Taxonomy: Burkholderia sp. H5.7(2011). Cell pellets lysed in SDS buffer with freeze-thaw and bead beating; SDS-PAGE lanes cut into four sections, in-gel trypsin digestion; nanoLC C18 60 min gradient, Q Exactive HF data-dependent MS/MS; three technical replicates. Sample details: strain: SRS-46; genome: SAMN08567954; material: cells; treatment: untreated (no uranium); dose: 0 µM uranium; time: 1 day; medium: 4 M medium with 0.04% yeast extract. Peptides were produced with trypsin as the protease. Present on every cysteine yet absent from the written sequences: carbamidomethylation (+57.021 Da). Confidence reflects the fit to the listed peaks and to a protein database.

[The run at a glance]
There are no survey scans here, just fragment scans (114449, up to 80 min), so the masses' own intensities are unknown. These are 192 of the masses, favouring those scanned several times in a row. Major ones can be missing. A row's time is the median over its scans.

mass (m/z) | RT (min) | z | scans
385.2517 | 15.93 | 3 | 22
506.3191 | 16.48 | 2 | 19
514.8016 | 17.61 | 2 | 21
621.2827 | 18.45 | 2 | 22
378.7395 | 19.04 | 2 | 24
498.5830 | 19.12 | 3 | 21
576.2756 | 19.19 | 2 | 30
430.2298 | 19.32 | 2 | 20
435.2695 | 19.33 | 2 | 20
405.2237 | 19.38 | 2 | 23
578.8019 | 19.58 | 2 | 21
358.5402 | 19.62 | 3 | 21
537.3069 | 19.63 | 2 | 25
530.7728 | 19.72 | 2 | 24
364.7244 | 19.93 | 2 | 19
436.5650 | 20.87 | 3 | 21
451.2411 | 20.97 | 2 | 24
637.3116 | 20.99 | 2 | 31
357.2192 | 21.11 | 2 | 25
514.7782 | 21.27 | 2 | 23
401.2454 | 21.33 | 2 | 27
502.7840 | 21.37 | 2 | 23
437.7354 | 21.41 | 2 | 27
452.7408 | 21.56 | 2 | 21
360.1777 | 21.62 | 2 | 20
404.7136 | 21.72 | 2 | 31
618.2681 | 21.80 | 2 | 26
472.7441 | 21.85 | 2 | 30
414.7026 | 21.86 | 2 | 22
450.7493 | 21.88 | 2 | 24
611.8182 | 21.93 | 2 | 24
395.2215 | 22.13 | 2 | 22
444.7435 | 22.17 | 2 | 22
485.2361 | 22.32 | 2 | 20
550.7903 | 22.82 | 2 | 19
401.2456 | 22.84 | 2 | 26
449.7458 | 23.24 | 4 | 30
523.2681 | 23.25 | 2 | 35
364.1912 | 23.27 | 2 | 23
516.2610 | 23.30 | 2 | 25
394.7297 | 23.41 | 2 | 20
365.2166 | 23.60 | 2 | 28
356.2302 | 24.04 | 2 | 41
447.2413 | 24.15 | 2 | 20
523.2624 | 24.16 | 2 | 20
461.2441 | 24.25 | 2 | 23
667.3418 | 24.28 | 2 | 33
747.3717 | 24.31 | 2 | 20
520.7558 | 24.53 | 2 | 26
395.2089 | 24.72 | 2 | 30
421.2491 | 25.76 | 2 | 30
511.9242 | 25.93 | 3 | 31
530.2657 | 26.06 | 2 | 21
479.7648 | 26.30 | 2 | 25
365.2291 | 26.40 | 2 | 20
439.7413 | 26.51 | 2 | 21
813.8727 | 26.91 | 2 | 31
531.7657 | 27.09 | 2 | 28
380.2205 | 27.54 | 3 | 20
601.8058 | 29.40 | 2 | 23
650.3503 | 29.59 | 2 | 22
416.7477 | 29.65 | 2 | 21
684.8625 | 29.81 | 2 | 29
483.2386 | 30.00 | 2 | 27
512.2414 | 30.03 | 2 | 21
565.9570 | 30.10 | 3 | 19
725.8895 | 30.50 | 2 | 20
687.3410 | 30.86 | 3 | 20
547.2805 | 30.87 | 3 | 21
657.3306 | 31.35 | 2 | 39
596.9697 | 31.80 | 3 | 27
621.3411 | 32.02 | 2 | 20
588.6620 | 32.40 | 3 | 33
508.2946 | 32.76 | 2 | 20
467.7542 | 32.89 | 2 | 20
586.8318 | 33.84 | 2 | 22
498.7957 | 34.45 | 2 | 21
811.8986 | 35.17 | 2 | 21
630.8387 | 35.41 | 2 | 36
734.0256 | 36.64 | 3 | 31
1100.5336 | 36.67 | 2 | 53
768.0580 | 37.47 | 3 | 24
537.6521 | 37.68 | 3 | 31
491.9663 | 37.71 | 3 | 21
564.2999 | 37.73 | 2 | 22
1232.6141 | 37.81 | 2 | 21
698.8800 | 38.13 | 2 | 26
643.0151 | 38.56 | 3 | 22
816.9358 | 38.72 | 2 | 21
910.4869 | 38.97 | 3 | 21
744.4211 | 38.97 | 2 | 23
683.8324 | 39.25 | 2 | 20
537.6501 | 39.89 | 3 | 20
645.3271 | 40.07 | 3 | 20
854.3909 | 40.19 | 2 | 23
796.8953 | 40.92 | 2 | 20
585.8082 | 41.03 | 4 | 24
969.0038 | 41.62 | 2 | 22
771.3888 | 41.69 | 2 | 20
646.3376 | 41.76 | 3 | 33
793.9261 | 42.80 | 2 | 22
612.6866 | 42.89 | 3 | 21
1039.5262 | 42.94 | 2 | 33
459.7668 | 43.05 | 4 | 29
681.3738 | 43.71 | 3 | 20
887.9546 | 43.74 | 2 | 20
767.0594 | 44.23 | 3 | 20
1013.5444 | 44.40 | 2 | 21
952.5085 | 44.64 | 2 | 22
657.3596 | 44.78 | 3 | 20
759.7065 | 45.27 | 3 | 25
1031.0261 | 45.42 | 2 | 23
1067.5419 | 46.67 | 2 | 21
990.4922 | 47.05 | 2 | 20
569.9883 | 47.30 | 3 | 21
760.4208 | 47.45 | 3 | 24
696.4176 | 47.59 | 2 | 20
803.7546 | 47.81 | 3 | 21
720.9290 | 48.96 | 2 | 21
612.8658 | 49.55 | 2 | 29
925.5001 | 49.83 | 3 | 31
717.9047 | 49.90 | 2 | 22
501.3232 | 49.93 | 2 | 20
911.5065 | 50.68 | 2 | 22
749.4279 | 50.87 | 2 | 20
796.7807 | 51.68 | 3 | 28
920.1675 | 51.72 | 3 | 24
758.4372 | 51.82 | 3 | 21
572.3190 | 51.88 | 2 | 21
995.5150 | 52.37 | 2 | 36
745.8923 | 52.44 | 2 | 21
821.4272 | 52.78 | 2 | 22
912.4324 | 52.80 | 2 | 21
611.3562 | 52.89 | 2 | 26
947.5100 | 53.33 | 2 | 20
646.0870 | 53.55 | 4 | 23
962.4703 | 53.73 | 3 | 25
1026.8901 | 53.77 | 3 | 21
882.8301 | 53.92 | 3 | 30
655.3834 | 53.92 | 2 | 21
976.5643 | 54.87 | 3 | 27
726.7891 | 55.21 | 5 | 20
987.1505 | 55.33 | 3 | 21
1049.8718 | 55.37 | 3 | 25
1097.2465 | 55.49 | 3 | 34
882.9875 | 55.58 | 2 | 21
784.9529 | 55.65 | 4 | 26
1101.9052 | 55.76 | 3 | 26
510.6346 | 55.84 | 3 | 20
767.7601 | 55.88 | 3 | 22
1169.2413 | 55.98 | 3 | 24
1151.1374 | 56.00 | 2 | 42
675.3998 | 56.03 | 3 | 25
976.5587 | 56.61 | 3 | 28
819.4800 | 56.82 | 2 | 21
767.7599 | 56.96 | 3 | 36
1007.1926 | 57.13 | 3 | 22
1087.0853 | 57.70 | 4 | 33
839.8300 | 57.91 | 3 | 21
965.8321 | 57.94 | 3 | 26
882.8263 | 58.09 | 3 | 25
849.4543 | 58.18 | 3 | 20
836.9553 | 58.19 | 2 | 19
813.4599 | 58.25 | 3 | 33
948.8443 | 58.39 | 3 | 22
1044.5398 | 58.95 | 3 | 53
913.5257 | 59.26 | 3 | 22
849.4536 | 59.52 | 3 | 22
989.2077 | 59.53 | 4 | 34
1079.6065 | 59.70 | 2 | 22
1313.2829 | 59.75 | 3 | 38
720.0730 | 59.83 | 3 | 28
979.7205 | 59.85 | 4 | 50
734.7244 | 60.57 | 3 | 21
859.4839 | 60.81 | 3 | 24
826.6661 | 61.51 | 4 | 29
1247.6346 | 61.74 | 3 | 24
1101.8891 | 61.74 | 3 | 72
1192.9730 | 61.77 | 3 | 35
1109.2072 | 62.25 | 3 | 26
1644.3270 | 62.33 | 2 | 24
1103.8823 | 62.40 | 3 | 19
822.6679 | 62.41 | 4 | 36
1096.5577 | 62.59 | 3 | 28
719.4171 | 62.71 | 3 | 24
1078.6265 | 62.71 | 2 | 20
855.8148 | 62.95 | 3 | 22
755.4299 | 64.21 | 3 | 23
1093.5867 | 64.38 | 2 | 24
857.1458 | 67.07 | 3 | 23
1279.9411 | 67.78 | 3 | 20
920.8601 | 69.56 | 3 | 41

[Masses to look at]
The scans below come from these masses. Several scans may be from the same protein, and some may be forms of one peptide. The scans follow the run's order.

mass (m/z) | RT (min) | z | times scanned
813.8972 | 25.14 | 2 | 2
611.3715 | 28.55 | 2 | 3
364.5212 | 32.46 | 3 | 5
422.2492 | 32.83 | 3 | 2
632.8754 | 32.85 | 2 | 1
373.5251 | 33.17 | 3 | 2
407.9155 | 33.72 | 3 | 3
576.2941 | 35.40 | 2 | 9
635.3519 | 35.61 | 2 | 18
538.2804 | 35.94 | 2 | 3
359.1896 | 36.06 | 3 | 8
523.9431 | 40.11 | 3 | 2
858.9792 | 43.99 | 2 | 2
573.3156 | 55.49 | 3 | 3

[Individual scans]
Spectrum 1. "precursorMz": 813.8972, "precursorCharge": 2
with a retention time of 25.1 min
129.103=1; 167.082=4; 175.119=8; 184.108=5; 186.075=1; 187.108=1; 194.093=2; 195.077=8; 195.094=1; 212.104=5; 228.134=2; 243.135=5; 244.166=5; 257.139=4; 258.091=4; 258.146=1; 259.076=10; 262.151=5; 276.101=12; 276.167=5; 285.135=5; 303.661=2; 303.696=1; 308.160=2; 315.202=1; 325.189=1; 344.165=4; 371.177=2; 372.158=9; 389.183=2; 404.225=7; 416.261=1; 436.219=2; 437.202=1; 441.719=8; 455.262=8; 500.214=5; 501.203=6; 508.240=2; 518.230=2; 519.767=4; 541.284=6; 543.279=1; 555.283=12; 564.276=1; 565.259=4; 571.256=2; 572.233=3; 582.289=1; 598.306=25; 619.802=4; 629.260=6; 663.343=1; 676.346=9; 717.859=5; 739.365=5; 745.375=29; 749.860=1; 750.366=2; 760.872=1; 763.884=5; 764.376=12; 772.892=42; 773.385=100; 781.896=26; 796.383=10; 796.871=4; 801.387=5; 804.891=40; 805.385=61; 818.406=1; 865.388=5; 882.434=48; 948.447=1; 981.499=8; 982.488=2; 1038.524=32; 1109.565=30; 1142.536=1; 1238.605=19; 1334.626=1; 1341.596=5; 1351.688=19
Ions assigned: 175.119 y1, 276.167 y2, 404.225 y3, 541.284 y4, 598.306 y5, 745.375 y6, 882.434 y7, 441.719 y7++, 981.499 y8, 1038.524 y9, 519.767 y9++, 1109.565 y10, 555.283 y10++, 1238.605 y11, 619.802 y11++, 1351.688 y12, 676.346 y12++, 749.860 y13++, 276.101 b2, 389.183 b3, 518.230 b4, 212.104 b2-CH4SO, 258.091 b2-H2O, 259.076 b2-NH3, 325.189 b3-CH4SO, 371.177 b3-H2O, 372.158 b3-NH3, 500.214 b4-H2O, 501.203 b4-NH3, 571.256 b5-H2O, 572.233 b5-NH3, 582.289 b6-CH4SO, 629.260 b6-NH3, 865.388 b8-NH3, 781.896 parent-CH4SO++, 804.891 parent-H2O++, 805.385 parent-NH3++, 228.134 int AGV, 243.135 int LE, 257.139 int HF-CO, 285.135 int HF, 750.366 y13++ iso1
Suggested sequence: QM[Oxidation]LEAGVHFGHQTR
Probability correct: 99%
Alternatives: none
Protein: Small ribosomal subunit protein uS2 (rpsB, A0A0A5M4J9, Burkholderia cepacia)

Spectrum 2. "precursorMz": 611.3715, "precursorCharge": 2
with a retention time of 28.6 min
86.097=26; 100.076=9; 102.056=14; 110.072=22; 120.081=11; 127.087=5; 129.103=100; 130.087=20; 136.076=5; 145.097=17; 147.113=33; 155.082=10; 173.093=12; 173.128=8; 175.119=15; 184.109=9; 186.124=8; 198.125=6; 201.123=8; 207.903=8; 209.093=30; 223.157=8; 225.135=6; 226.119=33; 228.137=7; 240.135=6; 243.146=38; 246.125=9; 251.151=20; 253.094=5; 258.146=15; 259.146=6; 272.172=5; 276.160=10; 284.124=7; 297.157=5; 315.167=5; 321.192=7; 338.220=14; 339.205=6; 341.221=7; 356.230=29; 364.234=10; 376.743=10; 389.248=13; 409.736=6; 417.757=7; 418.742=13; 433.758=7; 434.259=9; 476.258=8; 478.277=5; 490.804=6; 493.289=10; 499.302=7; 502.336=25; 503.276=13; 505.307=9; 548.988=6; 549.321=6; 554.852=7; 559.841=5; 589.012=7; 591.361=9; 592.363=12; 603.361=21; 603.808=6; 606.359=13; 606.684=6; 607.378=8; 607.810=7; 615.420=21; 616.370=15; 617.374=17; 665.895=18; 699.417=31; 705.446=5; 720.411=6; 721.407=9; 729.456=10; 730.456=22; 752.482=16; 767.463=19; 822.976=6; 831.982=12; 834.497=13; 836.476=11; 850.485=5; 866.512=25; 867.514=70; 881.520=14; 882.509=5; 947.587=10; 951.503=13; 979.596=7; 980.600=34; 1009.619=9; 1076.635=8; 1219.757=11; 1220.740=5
Ions assigned: 147.113 y1, 276.160 y2, 616.370 y5, 729.456 y6, 866.512 y7, 433.758 y7++, 979.596 y8, 243.146 b2, 356.230 b3, 493.289 b4, 129.103 y1-H2O, 130.087 y1-NH3, 258.146 y2-H2O, 225.135 b2-H2O, 226.119 b2-NH3, 338.220 b3-H2O, 339.205 b3-NH3, 476.258 b4-NH3, 341.221 int IIN, 364.234 int IHI, 478.277 int HIIN, 86.097 imm(L/I), 102.056 imm(E), 110.072 imm(H)
Suggested sequence: NKIHIINLEK
Probability correct: 99%
Alternatives: none
Protein: Small ribosomal subunit protein uS2 (rpsB, A0A0A5M4J9, Burkholderia cepacia)

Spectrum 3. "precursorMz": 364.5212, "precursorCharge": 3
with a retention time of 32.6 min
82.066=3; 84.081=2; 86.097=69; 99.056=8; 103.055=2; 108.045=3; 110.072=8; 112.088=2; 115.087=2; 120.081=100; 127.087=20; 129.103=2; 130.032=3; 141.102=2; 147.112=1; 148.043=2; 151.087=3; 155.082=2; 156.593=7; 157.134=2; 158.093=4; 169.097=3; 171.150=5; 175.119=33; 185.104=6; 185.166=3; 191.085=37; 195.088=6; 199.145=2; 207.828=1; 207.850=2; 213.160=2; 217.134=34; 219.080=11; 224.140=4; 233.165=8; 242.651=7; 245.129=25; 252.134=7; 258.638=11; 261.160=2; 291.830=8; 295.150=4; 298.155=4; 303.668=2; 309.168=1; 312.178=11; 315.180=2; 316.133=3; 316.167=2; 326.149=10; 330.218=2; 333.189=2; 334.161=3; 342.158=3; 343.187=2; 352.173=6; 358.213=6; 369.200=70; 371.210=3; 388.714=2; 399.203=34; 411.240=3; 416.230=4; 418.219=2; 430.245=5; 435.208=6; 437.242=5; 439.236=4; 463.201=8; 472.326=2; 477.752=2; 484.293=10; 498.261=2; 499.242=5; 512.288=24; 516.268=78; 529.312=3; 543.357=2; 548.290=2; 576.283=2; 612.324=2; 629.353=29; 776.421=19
Ions assigned: 175.119 y1, 312.178 y2, 156.593 y2++, 369.200 y3, 185.104 y3++, 516.268 y4, 258.638 y4++, 629.353 y5, 315.180 y5++, 776.421 y6, 388.714 y6++, 437.242 y7++, 291.830 y7+++, 219.080 b2, 316.133 b3, 463.201 b4, 576.283 b5, 158.093 y1-NH3, 295.150 y2-NH3, 352.173 y3-NH3, 498.261 y4-H2O, 499.242 y4-NH3, 612.324 y5-NH3, 155.082 b2-CH4SO, 252.134 b3-CH4SO, 399.203 b4-CH4SO, 512.288 b5-CH4SO, 191.085 a2, 435.208 a4, 548.290 a5, 343.187 parent-CH4SO+++, 141.102 int AP-CO, 169.097 int AP, 195.088 int GH, 217.134 int PF-CO, 233.165 int FI-CO, 245.129 int PF, 261.160 int FI, 316.167 int APF, 342.158 int FGH, 358.213 int PFI, 86.097 imm(L/I), 110.072 imm(H), 112.088 imm(R-NH3), 120.081 imm(F)
Suggested sequence: M[Oxidation]APFIFGHR
Probability correct: 99%
Alternatives: none
Protein: Small ribosomal subunit protein uS2 (rpsB, A0A0A5M4J9, Burkholderia cepacia)

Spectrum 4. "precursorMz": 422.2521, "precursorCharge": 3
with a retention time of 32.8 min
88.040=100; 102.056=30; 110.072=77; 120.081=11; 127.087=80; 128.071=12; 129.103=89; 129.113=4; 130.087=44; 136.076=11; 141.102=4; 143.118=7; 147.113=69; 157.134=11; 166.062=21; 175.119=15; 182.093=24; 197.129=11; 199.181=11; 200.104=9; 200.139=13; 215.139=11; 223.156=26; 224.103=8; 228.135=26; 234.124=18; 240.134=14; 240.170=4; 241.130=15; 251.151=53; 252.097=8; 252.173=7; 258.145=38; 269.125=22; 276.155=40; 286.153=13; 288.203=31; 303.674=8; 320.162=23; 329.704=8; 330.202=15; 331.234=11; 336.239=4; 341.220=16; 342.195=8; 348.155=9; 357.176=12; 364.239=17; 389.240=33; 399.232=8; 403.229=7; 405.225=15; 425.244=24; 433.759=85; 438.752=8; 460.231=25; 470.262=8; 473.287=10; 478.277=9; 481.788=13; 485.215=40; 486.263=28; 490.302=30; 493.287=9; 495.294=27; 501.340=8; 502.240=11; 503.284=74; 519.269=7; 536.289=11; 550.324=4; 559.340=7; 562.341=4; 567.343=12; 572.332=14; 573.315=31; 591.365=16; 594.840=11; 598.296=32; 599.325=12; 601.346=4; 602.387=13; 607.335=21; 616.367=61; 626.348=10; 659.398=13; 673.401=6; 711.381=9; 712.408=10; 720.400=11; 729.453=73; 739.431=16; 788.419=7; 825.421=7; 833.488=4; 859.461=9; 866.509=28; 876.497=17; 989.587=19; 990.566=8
Relative to scan 2, the neutral mass is about 43.01 Da heavier. Recurring here: that scan's y1, y2, y5, y6, y7 and y7++. Shifted by that mass: that scan's b2 to 286.153, b3 to 399.232, b4 to 536.289.
Ions assigned: 147.113 y1, 276.155 y2, 389.240 y3, 503.284 y4, 616.367 y5, 729.453 y6, 866.509 y7, 433.759 y7++, 490.302 y8++, 286.153 b2, 399.232 b3, 536.289 b4, 876.497 b7, 438.752 b7++, 989.587 b8, 495.294 b8++, 129.103 y1-H2O, 130.087 y1-NH3, 258.145 y2-H2O, 486.263 y4-NH3, 425.244 y7-NH3++, 481.788 y8-NH3++, 567.343 y9-NH3++, 269.125 b2-NH3, 519.269 b4-NH3, 200.139 int IN-CO, 223.156 int IH-CO, 228.135 int IN, 251.151 int IH, 341.220 int IIN, 357.176 int NLE, 470.262 int INLE, 478.277 int HIIN, 102.056 imm(E), 110.072 imm(H)
Suggested sequence: NK[Carbamyl]IHIINLEK
Probability correct: 75%
Alternatives: [Carbamyl]-NKIHIINLEK 15%
Protein: Small ribosomal subunit protein uS2 (rpsB, A0A0A5M4J9, Burkholderia cepacia)

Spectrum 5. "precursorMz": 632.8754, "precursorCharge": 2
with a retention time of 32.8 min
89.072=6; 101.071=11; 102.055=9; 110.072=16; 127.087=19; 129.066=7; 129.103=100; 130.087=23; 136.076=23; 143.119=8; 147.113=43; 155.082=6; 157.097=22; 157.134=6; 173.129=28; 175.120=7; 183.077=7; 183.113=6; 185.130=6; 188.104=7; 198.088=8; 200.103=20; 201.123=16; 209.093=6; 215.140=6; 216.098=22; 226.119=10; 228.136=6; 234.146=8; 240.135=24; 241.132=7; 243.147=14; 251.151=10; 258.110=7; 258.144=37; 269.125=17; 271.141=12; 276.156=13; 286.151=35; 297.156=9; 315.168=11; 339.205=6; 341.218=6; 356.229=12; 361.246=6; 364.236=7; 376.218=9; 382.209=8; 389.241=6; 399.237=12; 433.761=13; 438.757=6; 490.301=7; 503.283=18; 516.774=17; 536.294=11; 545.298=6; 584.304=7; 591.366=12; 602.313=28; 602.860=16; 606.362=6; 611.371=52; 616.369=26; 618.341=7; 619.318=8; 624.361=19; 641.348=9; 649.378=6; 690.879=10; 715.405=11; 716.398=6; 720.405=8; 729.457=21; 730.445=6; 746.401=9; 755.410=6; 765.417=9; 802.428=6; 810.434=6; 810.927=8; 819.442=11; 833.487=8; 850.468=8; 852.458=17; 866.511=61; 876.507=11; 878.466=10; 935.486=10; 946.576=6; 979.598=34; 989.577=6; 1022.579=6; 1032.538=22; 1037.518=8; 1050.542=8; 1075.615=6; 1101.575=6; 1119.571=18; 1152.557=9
Relative to scan 2, the neutral mass is about 43.01 Da heavier. Recurring here: scan 2's y1, y2, y5, y6, y7, y7++ and y8. Moved by the same mass: that scan's b2 to 286.151, b3 to 399.237, b4 to 536.294.
Ions assigned: 147.113 y1, 276.156 y2, 389.241 y3, 503.283 y4, 616.369 y5, 729.457 y6, 866.511 y7, 433.761 y7++, 979.598 y8, 490.301 y8++, 286.151 b2, 399.237 b3, 536.294 b4, 649.378 b5, 876.507 b7, 438.757 b7++, 129.103 y1-H2O, 130.087 y1-NH3, 258.144 y2-H2O, 269.125 b2-NH3, 382.209 b3-NH3, 624.361 parent-NH3++, 341.218 int IIN, 364.236 int IHI, 102.055 imm(E), 110.072 imm(H)
Suggested sequence: NK[Carbamyl]IHIINLEK
Probability correct: 50%
Alternatives: [Carbamyl]-NKIHIINLEK 35%
Protein: Small ribosomal subunit protein uS2 (rpsB, A0A0A5M4J9, Burkholderia cepacia)

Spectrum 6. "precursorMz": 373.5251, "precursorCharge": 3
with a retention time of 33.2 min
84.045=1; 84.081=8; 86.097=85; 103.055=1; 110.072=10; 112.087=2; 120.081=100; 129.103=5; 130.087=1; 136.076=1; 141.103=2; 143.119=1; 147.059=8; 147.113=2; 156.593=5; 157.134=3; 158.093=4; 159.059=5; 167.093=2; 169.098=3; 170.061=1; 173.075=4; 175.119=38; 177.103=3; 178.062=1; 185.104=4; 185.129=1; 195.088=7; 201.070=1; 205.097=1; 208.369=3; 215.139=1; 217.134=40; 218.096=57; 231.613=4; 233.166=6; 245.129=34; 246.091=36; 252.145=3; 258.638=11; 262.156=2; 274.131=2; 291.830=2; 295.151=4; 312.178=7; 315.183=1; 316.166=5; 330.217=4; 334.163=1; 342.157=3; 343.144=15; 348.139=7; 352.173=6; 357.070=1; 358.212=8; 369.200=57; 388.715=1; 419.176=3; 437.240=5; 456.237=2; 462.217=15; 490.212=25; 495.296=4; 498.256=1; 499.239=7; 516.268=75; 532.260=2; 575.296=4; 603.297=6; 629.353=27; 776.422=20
Relative to scan 3, the neutral mass is about 27.01 Da heavier. Recurring here: scan 3's y4, y4++, y5, y5++, y6, y6++, y7++ and y7+++. Shifted by that mass: scan 3's b2 to 246.091, b3 to 343.144, b4 to 490.212, b5 to 603.297.
Ions assigned: 175.119 y1, 312.178 y2, 156.593 y2++, 369.200 y3, 185.104 y3++, 516.268 y4, 258.638 y4++, 629.353 y5, 315.183 y5++, 776.422 y6, 388.715 y6++, 437.240 y7++, 291.830 y7+++, 246.091 b2, 343.144 b3, 490.212 b4, 603.297 b5, 158.093 y1-NH3, 295.151 y2-NH3, 352.173 y3-NH3, 498.256 y4-H2O, 499.239 y4-NH3, 147.059 a1, 218.096 a2, 462.217 a4, 141.103 int AP-CO, 167.093 int GH-CO, 169.098 int AP, 177.103 int FG-CO, 195.088 int GH, 205.097 int FG, 217.134 int PF-CO, 245.129 int PF, 316.166 int APF, 342.157 int FGH, 358.212 int PFI, 86.097 imm(L/I), 110.072 imm(H), 112.087 imm(R-NH3), 120.081 imm(F)
Suggested sequence: [Carbamyl]-MAPFIFGHR
Probability correct: 85%
Alternatives: none
Protein: Small ribosomal subunit protein uS2 (rpsB, A0A0A5M4J9, Burkholderia cepacia)

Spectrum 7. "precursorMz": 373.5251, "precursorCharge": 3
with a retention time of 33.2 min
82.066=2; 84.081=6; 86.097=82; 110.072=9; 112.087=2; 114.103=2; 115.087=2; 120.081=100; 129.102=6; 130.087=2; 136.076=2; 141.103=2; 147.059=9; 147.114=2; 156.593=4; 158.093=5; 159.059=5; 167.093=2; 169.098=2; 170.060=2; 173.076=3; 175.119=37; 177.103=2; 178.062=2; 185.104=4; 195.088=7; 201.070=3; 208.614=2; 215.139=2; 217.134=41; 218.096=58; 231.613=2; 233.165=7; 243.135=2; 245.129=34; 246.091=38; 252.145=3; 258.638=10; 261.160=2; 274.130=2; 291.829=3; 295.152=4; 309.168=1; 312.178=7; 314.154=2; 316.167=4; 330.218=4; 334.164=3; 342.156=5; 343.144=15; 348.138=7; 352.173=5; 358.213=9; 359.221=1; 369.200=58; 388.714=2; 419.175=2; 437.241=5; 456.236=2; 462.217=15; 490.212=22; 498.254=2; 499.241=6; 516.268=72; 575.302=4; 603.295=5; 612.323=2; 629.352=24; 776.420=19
Same precursor as scan 6 and at about the same time. The peaks in common include that scan's y3++, y4, y4++, y5, y6, y6++, y7++ and y7+++.
Ions assigned: 175.119 y1, 312.178 y2, 156.593 y2++, 369.200 y3, 185.104 y3++, 516.268 y4, 258.638 y4++, 629.352 y5, 776.420 y6, 388.714 y6++, 437.241 y7++, 291.829 y7+++, 246.091 b2, 343.144 b3, 490.212 b4, 603.295 b5, 158.093 y1-NH3, 295.152 y2-NH3, 352.173 y3-NH3, 498.254 y4-H2O, 499.241 y4-NH3, 612.323 y5-NH3, 147.059 a1, 218.096 a2, 462.217 a4, 575.302 a5, 141.103 int AP-CO, 167.093 int GH-CO, 169.098 int AP, 195.088 int GH, 217.134 int PF-CO, 233.165 int FI-CO, 245.129 int PF, 261.160 int FI, 316.167 int APF, 342.156 int FGH, 358.213 int PFI, 86.097 imm(L/I), 110.072 imm(H), 112.087 imm(R-NH3), 120.081 imm(F)
Suggested sequence: [Carbamyl]-MAPFIFGHR
Probability correct: 85%
Alternatives: none
Protein: Small ribosomal subunit protein uS2 (rpsB, A0A0A5M4J9, Burkholderia cepacia)

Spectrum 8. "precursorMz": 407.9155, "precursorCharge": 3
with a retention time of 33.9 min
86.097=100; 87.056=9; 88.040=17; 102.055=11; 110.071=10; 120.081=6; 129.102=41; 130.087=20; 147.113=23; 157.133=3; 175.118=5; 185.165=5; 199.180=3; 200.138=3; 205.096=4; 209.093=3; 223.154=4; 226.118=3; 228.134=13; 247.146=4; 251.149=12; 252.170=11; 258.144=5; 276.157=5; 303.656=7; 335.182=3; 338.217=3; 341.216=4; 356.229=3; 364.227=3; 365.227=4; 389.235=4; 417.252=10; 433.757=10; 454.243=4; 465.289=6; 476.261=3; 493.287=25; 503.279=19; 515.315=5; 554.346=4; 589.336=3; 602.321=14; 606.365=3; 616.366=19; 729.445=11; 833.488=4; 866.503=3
The same neutral mass as scan 2, at another charge, but 5 min later. The peaks in common include scan 2's b3, b4, y1, y2, y5, y6, y7 and y7++.
Ions assigned: 147.113 y1, 276.157 y2, 389.235 y3, 503.279 y4, 616.366 y5, 729.445 y6, 365.227 y6++, 866.503 y7, 433.757 y7++, 554.346 y9++, 356.229 b3, 493.287 b4, 247.146 b4++, 606.365 b5, 833.488 b7, 417.252 b7++, 129.102 y1-H2O, 130.087 y1-NH3, 258.144 y2-H2O, 226.118 b2-NH3, 338.217 b3-H2O, 476.261 b4-NH3, 589.336 b5-NH3, 465.289 b8-NH3++, 87.056 a1, 200.138 int IN-CO, 223.154 int IH-CO, 228.134 int IN, 251.149 int IH, 341.216 int IIN, 86.097 imm(L/I), 102.055 imm(E), 110.071 imm(H)
Suggested sequence: NKIHIINLEK
Probability correct: 99%
Alternatives: none
Protein: Small ribosomal subunit protein uS2 (rpsB, A0A0A5M4J9, Burkholderia cepacia)

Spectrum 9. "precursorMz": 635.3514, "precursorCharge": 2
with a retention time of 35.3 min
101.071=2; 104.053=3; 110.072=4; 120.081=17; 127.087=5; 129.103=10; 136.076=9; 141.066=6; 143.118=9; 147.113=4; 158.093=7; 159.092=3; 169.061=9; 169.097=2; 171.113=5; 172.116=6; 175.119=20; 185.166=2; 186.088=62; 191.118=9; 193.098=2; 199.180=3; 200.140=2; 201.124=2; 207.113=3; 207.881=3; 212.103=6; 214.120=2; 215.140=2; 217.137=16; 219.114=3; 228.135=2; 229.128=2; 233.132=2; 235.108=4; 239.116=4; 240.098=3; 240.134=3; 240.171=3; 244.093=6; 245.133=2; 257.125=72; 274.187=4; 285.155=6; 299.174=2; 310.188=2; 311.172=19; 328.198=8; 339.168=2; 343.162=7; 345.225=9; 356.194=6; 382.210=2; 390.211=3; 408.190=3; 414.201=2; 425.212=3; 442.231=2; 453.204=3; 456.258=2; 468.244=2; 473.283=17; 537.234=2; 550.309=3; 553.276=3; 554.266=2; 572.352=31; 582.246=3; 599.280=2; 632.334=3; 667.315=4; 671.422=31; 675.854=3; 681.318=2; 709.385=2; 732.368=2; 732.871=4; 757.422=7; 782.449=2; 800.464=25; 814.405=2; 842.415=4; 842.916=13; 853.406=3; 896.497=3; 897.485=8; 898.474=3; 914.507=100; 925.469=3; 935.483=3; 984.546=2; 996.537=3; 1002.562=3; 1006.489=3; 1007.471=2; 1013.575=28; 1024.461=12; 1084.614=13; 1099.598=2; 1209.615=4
Ions assigned: 175.119 y1, 274.187 y2, 345.225 y3, 473.283 y4, 572.352 y5, 671.422 y6, 800.464 y7, 914.507 y8, 1013.575 y9, 1084.614 y10, 186.088 b2, 257.125 b3, 356.194 b4, 599.280 b6, 925.469 b9, 328.198 y3-NH3, 456.258 y4-NH3, 782.449 y7-H2O, 896.497 y8-H2O, 897.485 y8-NH3, 169.061 b2-NH3, 239.116 b3-H2O, 240.098 b3-NH3, 339.168 b4-NH3, 681.318 b7-NH3, 158.093 a2, 229.128 a3, 143.118 int AV-CO, 171.113 int AV, 200.140 int VQ-CO, 214.120 int VN, 228.135 int VQ, 244.093 int NE, 285.155 int NAV, 299.174 int VQA, 343.162 int VNE, 414.201 int AVNE, 442.231 int VNEV, 101.071 imm(Q)
Suggested sequence: ANAVNEVVQAVR
Probability correct: 99%
Alternatives: none
Protein: a variant or close relative of Small ribosomal subunit protein uS2 (rpsB, A0A0A5M4J9, Burkholderia cepacia)
Probable co-eluting peptide: MIGNWNYGTGR (2+), giving 245.133 b2, 390.211 y4, 553.276 y5, 667.315 y6, 1024.461 y9

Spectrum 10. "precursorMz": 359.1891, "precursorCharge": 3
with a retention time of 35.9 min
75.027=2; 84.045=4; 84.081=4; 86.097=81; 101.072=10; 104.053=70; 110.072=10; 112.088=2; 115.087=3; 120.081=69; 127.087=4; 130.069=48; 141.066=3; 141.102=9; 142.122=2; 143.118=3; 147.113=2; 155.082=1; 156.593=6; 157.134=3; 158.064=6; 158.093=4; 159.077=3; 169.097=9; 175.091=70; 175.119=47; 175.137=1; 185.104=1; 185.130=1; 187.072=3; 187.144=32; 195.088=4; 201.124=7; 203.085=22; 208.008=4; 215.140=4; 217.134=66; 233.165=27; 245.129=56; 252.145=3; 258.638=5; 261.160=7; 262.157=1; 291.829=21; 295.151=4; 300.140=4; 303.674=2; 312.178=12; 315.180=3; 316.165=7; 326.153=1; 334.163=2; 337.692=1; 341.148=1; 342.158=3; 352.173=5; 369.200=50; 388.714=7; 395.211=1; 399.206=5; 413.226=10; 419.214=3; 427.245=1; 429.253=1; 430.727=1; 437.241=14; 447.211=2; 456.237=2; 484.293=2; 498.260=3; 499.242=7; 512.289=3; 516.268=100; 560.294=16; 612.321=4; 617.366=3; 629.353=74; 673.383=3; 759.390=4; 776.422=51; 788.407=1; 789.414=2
Relative to scan 3, this peptide measures about 16.00 Da lighter. The peaks in common include scan 3's y4, y4++, y5, y5++, y6, y6++, y7++ and y7+++. Shifted by that mass: scan 3's b2 to 203.085, b3 to 300.140, b4 to 447.211, b5 to 560.294.
Ions assigned: 175.119 y1, 312.178 y2, 156.593 y2++, 369.200 y3, 185.104 y3++, 516.268 y4, 258.638 y4++, 629.353 y5, 315.180 y5++, 776.422 y6, 388.714 y6++, 437.241 y7++, 291.829 y7+++, 203.085 b2, 300.140 b3, 447.211 b4, 560.294 b5, 158.093 y1-NH3, 295.151 y2-NH3, 352.173 y3-NH3, 498.260 y4-H2O, 499.242 y4-NH3, 612.321 y5-NH3, 759.390 y6-NH3, 175.091 a2, 419.214 a4, 141.102 int AP-CO, 169.097 int AP, 195.088 int GH, 217.134 int PF-CO, 233.165 int FI-CO, 245.129 int PF, 261.160 int FI, 316.165 int APF, 342.158 int FGH, 429.253 int APFI, 86.097 imm(L/I), 104.053 imm(M), 110.072 imm(H), 112.088 imm(R-NH3), 120.081 imm(F)
Suggested sequence: MAPFIFGHR
Probability correct: 99%
Alternatives: none
Protein: Small ribosomal subunit protein uS2 (rpsB, A0A0A5M4J9, Burkholderia cepacia)

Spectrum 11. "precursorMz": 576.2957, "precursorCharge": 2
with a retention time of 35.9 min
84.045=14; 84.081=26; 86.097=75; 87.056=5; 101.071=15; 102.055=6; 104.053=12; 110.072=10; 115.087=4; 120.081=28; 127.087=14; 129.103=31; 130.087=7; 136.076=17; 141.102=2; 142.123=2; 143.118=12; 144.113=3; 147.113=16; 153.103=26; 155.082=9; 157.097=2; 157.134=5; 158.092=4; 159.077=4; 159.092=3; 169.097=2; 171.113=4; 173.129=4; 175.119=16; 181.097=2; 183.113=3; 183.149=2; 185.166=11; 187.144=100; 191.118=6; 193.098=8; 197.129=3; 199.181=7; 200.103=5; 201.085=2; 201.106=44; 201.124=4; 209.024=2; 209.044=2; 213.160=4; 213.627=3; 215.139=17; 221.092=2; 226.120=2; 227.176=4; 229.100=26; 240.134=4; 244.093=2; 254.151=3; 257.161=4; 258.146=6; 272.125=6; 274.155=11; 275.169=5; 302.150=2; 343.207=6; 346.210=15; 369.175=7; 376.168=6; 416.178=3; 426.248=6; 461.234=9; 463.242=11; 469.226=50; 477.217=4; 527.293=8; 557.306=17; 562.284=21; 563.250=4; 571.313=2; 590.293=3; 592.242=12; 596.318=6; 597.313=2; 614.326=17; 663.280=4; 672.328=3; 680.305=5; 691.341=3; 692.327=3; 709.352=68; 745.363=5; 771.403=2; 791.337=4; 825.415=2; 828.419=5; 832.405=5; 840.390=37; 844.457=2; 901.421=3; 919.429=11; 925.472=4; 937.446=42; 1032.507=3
Ions assigned: 147.113 y1, 275.169 y2, 346.210 y3, 461.234 y4, 562.284 y5, 709.352 y6, 840.390 y7, 937.446 y8, 469.226 y8++, 215.139 b2, 590.293 b5, 691.341 b6, 129.103 y1-H2O, 130.087 y1-NH3, 257.161 y2-H2O, 258.146 y2-NH3, 692.327 y6-NH3, 919.429 y8-H2O, 1032.507 y9-H2O, 197.129 b2-H2O, 187.144 a2, 200.103 int AQ, 201.106 int PM-CO, 229.100 int PM, 376.168 int PMF, 416.178 int TDAQ, 477.217 int PMFT, 592.242 int PMFTD, 663.280 int PMFTDA, 84.045 imm(Q-NH3), 84.081 imm(K-NH3), 86.097 imm(L/I), 101.071 imm(Q), 104.053 imm(M), 120.081 imm(F)
Suggested sequence: TLPMFTDAQK
Probability correct: 99%
Alternatives: none
Protein: Small ribosomal subunit protein uS2 (rpsB, A0A0A5M4J9, Burkholderia cepacia)

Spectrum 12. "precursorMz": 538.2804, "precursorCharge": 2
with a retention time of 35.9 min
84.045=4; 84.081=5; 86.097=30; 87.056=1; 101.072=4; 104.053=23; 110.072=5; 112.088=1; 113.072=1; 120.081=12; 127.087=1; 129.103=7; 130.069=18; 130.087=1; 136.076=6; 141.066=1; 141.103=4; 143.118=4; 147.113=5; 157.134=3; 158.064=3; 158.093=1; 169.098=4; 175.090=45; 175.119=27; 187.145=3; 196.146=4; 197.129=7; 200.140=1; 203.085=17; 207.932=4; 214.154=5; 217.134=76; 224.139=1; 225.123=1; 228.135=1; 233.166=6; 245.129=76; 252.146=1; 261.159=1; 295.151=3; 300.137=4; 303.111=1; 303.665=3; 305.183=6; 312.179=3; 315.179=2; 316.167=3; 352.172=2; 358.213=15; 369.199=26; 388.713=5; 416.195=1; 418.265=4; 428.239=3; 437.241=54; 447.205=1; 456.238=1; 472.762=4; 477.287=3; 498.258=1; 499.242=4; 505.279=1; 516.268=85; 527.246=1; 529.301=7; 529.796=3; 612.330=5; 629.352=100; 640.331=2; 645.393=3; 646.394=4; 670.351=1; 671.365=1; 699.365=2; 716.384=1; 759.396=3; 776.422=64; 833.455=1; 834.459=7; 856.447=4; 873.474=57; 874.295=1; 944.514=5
Same neutral mass as scan 10, in a different charge state and at about the same time. Shared peaks include scan 10's y2, y3, y4, y5, y5++, y6, y6++ and y7++.
Ions assigned: 175.119 y1, 312.179 y2, 369.199 y3, 516.268 y4, 629.352 y5, 315.179 y5++, 776.422 y6, 388.713 y6++, 873.474 y7, 437.241 y7++, 944.514 y8, 472.762 y8++, 203.085 b2, 300.137 b3, 447.205 b4, 158.093 y1-NH3, 295.151 y2-NH3, 352.172 y3-NH3, 498.258 y4-H2O, 499.242 y4-NH3, 612.330 y5-NH3, 759.396 y6-NH3, 856.447 y7-NH3, 175.090 a2, 141.103 int AP-CO, 169.098 int AP, 217.134 int PF-CO, 233.166 int FI-CO, 245.129 int PF, 261.159 int FI, 316.167 int APF, 358.213 int PFI, 505.279 int PFIF, 699.365 int PFIFGH, 86.097 imm(L/I), 104.053 imm(M), 110.072 imm(H), 112.088 imm(R-NH3), 120.081 imm(F)
Suggested sequence: MAPFIFGHR
Probability correct: 99%
Alternatives: none
Protein: Small ribosomal subunit protein uS2 (rpsB, A0A0A5M4J9, Burkholderia cepacia)
Probable co-eluting peptide: QLGMNIISAK (2+), giving 147.113 y1, 305.183 y3, 418.265 y4, 645.393 y6, 833.455 y8

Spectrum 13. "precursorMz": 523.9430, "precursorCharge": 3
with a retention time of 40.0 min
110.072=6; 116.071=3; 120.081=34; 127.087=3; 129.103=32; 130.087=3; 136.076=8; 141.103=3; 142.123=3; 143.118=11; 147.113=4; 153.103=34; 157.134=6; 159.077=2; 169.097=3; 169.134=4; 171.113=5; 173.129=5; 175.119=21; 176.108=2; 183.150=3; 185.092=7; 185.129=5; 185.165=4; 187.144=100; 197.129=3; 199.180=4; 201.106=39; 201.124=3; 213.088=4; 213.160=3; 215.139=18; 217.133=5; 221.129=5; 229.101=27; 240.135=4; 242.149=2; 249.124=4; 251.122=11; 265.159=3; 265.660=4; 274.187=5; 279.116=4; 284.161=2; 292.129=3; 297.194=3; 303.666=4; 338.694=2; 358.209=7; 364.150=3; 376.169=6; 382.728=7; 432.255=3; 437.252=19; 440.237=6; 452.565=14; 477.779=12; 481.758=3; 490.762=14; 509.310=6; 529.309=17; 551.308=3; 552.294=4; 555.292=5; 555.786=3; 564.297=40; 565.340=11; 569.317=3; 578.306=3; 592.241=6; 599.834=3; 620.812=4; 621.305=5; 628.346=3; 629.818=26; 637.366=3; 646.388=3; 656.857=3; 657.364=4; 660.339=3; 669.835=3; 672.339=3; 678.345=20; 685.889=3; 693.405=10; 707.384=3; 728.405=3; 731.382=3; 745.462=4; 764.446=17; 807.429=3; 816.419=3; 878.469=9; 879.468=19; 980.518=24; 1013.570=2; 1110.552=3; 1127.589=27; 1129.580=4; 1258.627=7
Against scan 11, the neutral mass is about 418.23 Da heavier. Shared peaks include scan 11's b2. Shifted by that mass: that scan's y2 to 693.405 (y5 here), y3 to 764.446 (y6 here), y4 to 879.468 (y7 here), y5 to 980.518 (y8 here), y6 to 1127.589 (y9 here).
Ions assigned: 175.119 y1, 274.187 y2, 437.252 y3, 693.405 y5, 764.446 y6, 382.728 y6++, 879.468 y7, 440.237 y7++, 980.518 y8, 490.762 y8++, 1127.589 y9, 564.297 y9++, 1258.627 y10, 629.818 y10++, 678.345 y11++, 452.565 y11+++, 215.139 b2, 338.694 y5-NH3++, 481.758 y8-H2O++, 1110.552 y9-NH3, 555.292 y9-H2O++, 555.786 y9-NH3++, 620.812 y10-H2O++, 621.305 y10-NH3++, 669.835 y11-NH3++, 197.129 b2-H2O, 187.144 a2, 201.106 int PM-CO, 221.129 int FT-CO, 229.101 int PM, 249.124 int FT, 251.122 int MF-CO, 279.116 int MF, 364.150 int FTD, 376.169 int PMF, 592.241 int PMFTD, 120.081 imm(F), 136.076 imm(Y)
Suggested sequence: TLPMFTDAQKYVR
Probability correct: 99%
Alternatives: none
Protein: Small ribosomal subunit protein uS2 (rpsB, A0A0A5M4J9, Burkholderia cepacia)

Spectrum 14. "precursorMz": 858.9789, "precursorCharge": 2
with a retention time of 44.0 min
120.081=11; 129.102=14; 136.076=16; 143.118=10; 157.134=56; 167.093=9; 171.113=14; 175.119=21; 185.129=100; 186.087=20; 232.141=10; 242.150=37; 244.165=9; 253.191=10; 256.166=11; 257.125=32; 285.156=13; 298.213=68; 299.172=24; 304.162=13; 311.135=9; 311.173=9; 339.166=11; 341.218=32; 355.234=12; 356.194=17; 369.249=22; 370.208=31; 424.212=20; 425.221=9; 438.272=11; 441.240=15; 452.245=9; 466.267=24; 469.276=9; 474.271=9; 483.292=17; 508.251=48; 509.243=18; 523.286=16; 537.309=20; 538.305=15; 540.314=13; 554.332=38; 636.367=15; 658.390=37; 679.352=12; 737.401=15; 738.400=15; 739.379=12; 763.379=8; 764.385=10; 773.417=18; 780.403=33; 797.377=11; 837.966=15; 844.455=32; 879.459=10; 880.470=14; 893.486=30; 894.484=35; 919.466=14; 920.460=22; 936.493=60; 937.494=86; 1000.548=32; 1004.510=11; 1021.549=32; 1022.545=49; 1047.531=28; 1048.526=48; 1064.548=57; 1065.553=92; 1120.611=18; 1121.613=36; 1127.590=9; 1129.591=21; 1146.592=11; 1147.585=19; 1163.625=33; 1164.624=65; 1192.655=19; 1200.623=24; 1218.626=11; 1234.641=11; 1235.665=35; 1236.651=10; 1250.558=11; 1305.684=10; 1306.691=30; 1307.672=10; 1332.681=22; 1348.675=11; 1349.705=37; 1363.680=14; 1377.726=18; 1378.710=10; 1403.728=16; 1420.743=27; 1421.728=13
Ions assigned: 175.119 y1, 232.141 y2, 474.271 y4, 658.390 y6, 773.417 y7, 844.455 y8, 1000.548 y10, 738.400 y14++, 171.113 b2, 242.150 b3, 355.234 b4, 143.118 a2, 136.076 imm(Y)
Suggested sequence: AVALYAQGVADAILEGR
Probability correct: 85%
Alternatives: none
Protein: a variant or close relative of Small ribosomal subunit protein uS2 (rpsB, A0A0A5M4J9, Burkholderia cepacia)

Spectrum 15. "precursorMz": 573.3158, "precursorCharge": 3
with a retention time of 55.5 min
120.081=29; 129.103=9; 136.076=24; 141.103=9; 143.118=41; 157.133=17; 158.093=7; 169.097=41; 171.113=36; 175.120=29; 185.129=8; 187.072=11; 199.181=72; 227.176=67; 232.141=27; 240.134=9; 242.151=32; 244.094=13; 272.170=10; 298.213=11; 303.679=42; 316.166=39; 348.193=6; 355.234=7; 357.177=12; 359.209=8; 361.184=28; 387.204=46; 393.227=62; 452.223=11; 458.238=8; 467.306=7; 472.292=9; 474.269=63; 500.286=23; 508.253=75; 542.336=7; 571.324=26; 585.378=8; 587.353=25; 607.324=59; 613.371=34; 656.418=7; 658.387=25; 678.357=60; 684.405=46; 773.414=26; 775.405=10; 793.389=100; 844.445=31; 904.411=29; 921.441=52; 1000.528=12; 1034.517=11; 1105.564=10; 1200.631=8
Ions assigned: 175.120 y1, 232.141 y2, 361.184 y3, 474.269 y4, 587.353 y5, 658.387 y6, 773.414 y7, 387.204 y7++, 844.445 y8, 1000.528 y10, 1200.631 y12, 171.113 b2, 242.151 b3, 355.234 b4, 775.405 b8, 158.093 y1-NH3, 500.286 b5-H2O, 571.324 b6-H2O, 143.118 a2, 348.193 int ALY, 357.177 int AEGV, 136.076 imm(Y)
Suggested sequence: AVALYAEGVADAILEGR
Probability correct: 80%
Alternatives: AVALYAQGVADAILEGR as its M+1 isotope 10%
Protein: Small ribosomal subunit protein uS2 (rpsB, A0A0A5M4J9, Burkholderia cepacia), if the peptide is right
Probable co-eluting peptide: LLAPAFALQDAVDAFR (3+), giving 227.176 b2, 298.213 b3, 393.227 y3, 508.253 y4, 607.324 y5, 613.371 b6, 678.357 y6, 684.405 b7, 793.389 y7, 921.441 y8, 1105.564 y10

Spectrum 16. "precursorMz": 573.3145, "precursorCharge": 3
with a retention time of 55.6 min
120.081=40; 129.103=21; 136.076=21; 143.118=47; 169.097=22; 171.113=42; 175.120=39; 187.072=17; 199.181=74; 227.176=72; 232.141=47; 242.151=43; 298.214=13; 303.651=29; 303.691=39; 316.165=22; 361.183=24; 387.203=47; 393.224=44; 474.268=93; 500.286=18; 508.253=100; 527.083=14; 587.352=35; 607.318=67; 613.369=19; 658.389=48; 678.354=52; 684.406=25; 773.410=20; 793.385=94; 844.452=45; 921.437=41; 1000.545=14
Ions assigned: 175.120 y1, 232.141 y2, 361.183 y3, 474.268 y4, 587.352 y5, 658.389 y6, 773.410 y7, 844.452 y8, 1000.545 y10, 171.113 b2, 242.151 b3, 500.286 b5-H2O, 143.118 a2, 298.214 int AIL, 136.076 imm(Y)
Suggested sequence: AVALYAEGVADAILEGR
Probability correct: 85%
Alternatives: none
Protein: Small ribosomal subunit protein uS2 (rpsB, A0A0A5M4J9, Burkholderia cepacia)

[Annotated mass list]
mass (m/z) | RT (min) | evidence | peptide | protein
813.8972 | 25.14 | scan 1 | QM[Oxidation]LEAGVHFGHQTR | rpsB
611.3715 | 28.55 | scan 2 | NKIHIINLEK | rpsB
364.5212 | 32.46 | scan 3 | M[Oxidation]APFIFGHR | rpsB
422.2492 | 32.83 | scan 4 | NK[Carbamyl]IHIINLEK (site uncertain) | rpsB
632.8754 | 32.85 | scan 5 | NK[Carbamyl]IHIINLEK (site uncertain) | rpsB
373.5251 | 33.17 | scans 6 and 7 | [Carbamyl]-MAPFIFGHR | rpsB
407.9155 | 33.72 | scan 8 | NKIHIINLEK | rpsB
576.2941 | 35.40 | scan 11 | TLPMFTDAQK | rpsB
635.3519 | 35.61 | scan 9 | ANAVNEVVQAVR | a variant or close relative of rpsB
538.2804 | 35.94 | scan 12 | MAPFIFGHR | rpsB
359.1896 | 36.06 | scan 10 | MAPFIFGHR | rpsB
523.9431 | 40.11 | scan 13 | TLPMFTDAQKYVR | rpsB
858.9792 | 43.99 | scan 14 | AVALYAQGVADAILEGR | a variant or close relative of rpsB
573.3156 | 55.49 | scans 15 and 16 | AVALYAEGVADAILEGR | rpsB

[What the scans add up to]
- Scans 1, 2, 3, 4, 5, 6, 7, 8, 9, 10, 11, 12, 13, 14 and 16: 8 peptides of Small ribosomal subunit protein uS2 (rpsB, A0A0A5M4J9, Burkholderia cepacia) or of its close relatives. Scan 15 may belong here too.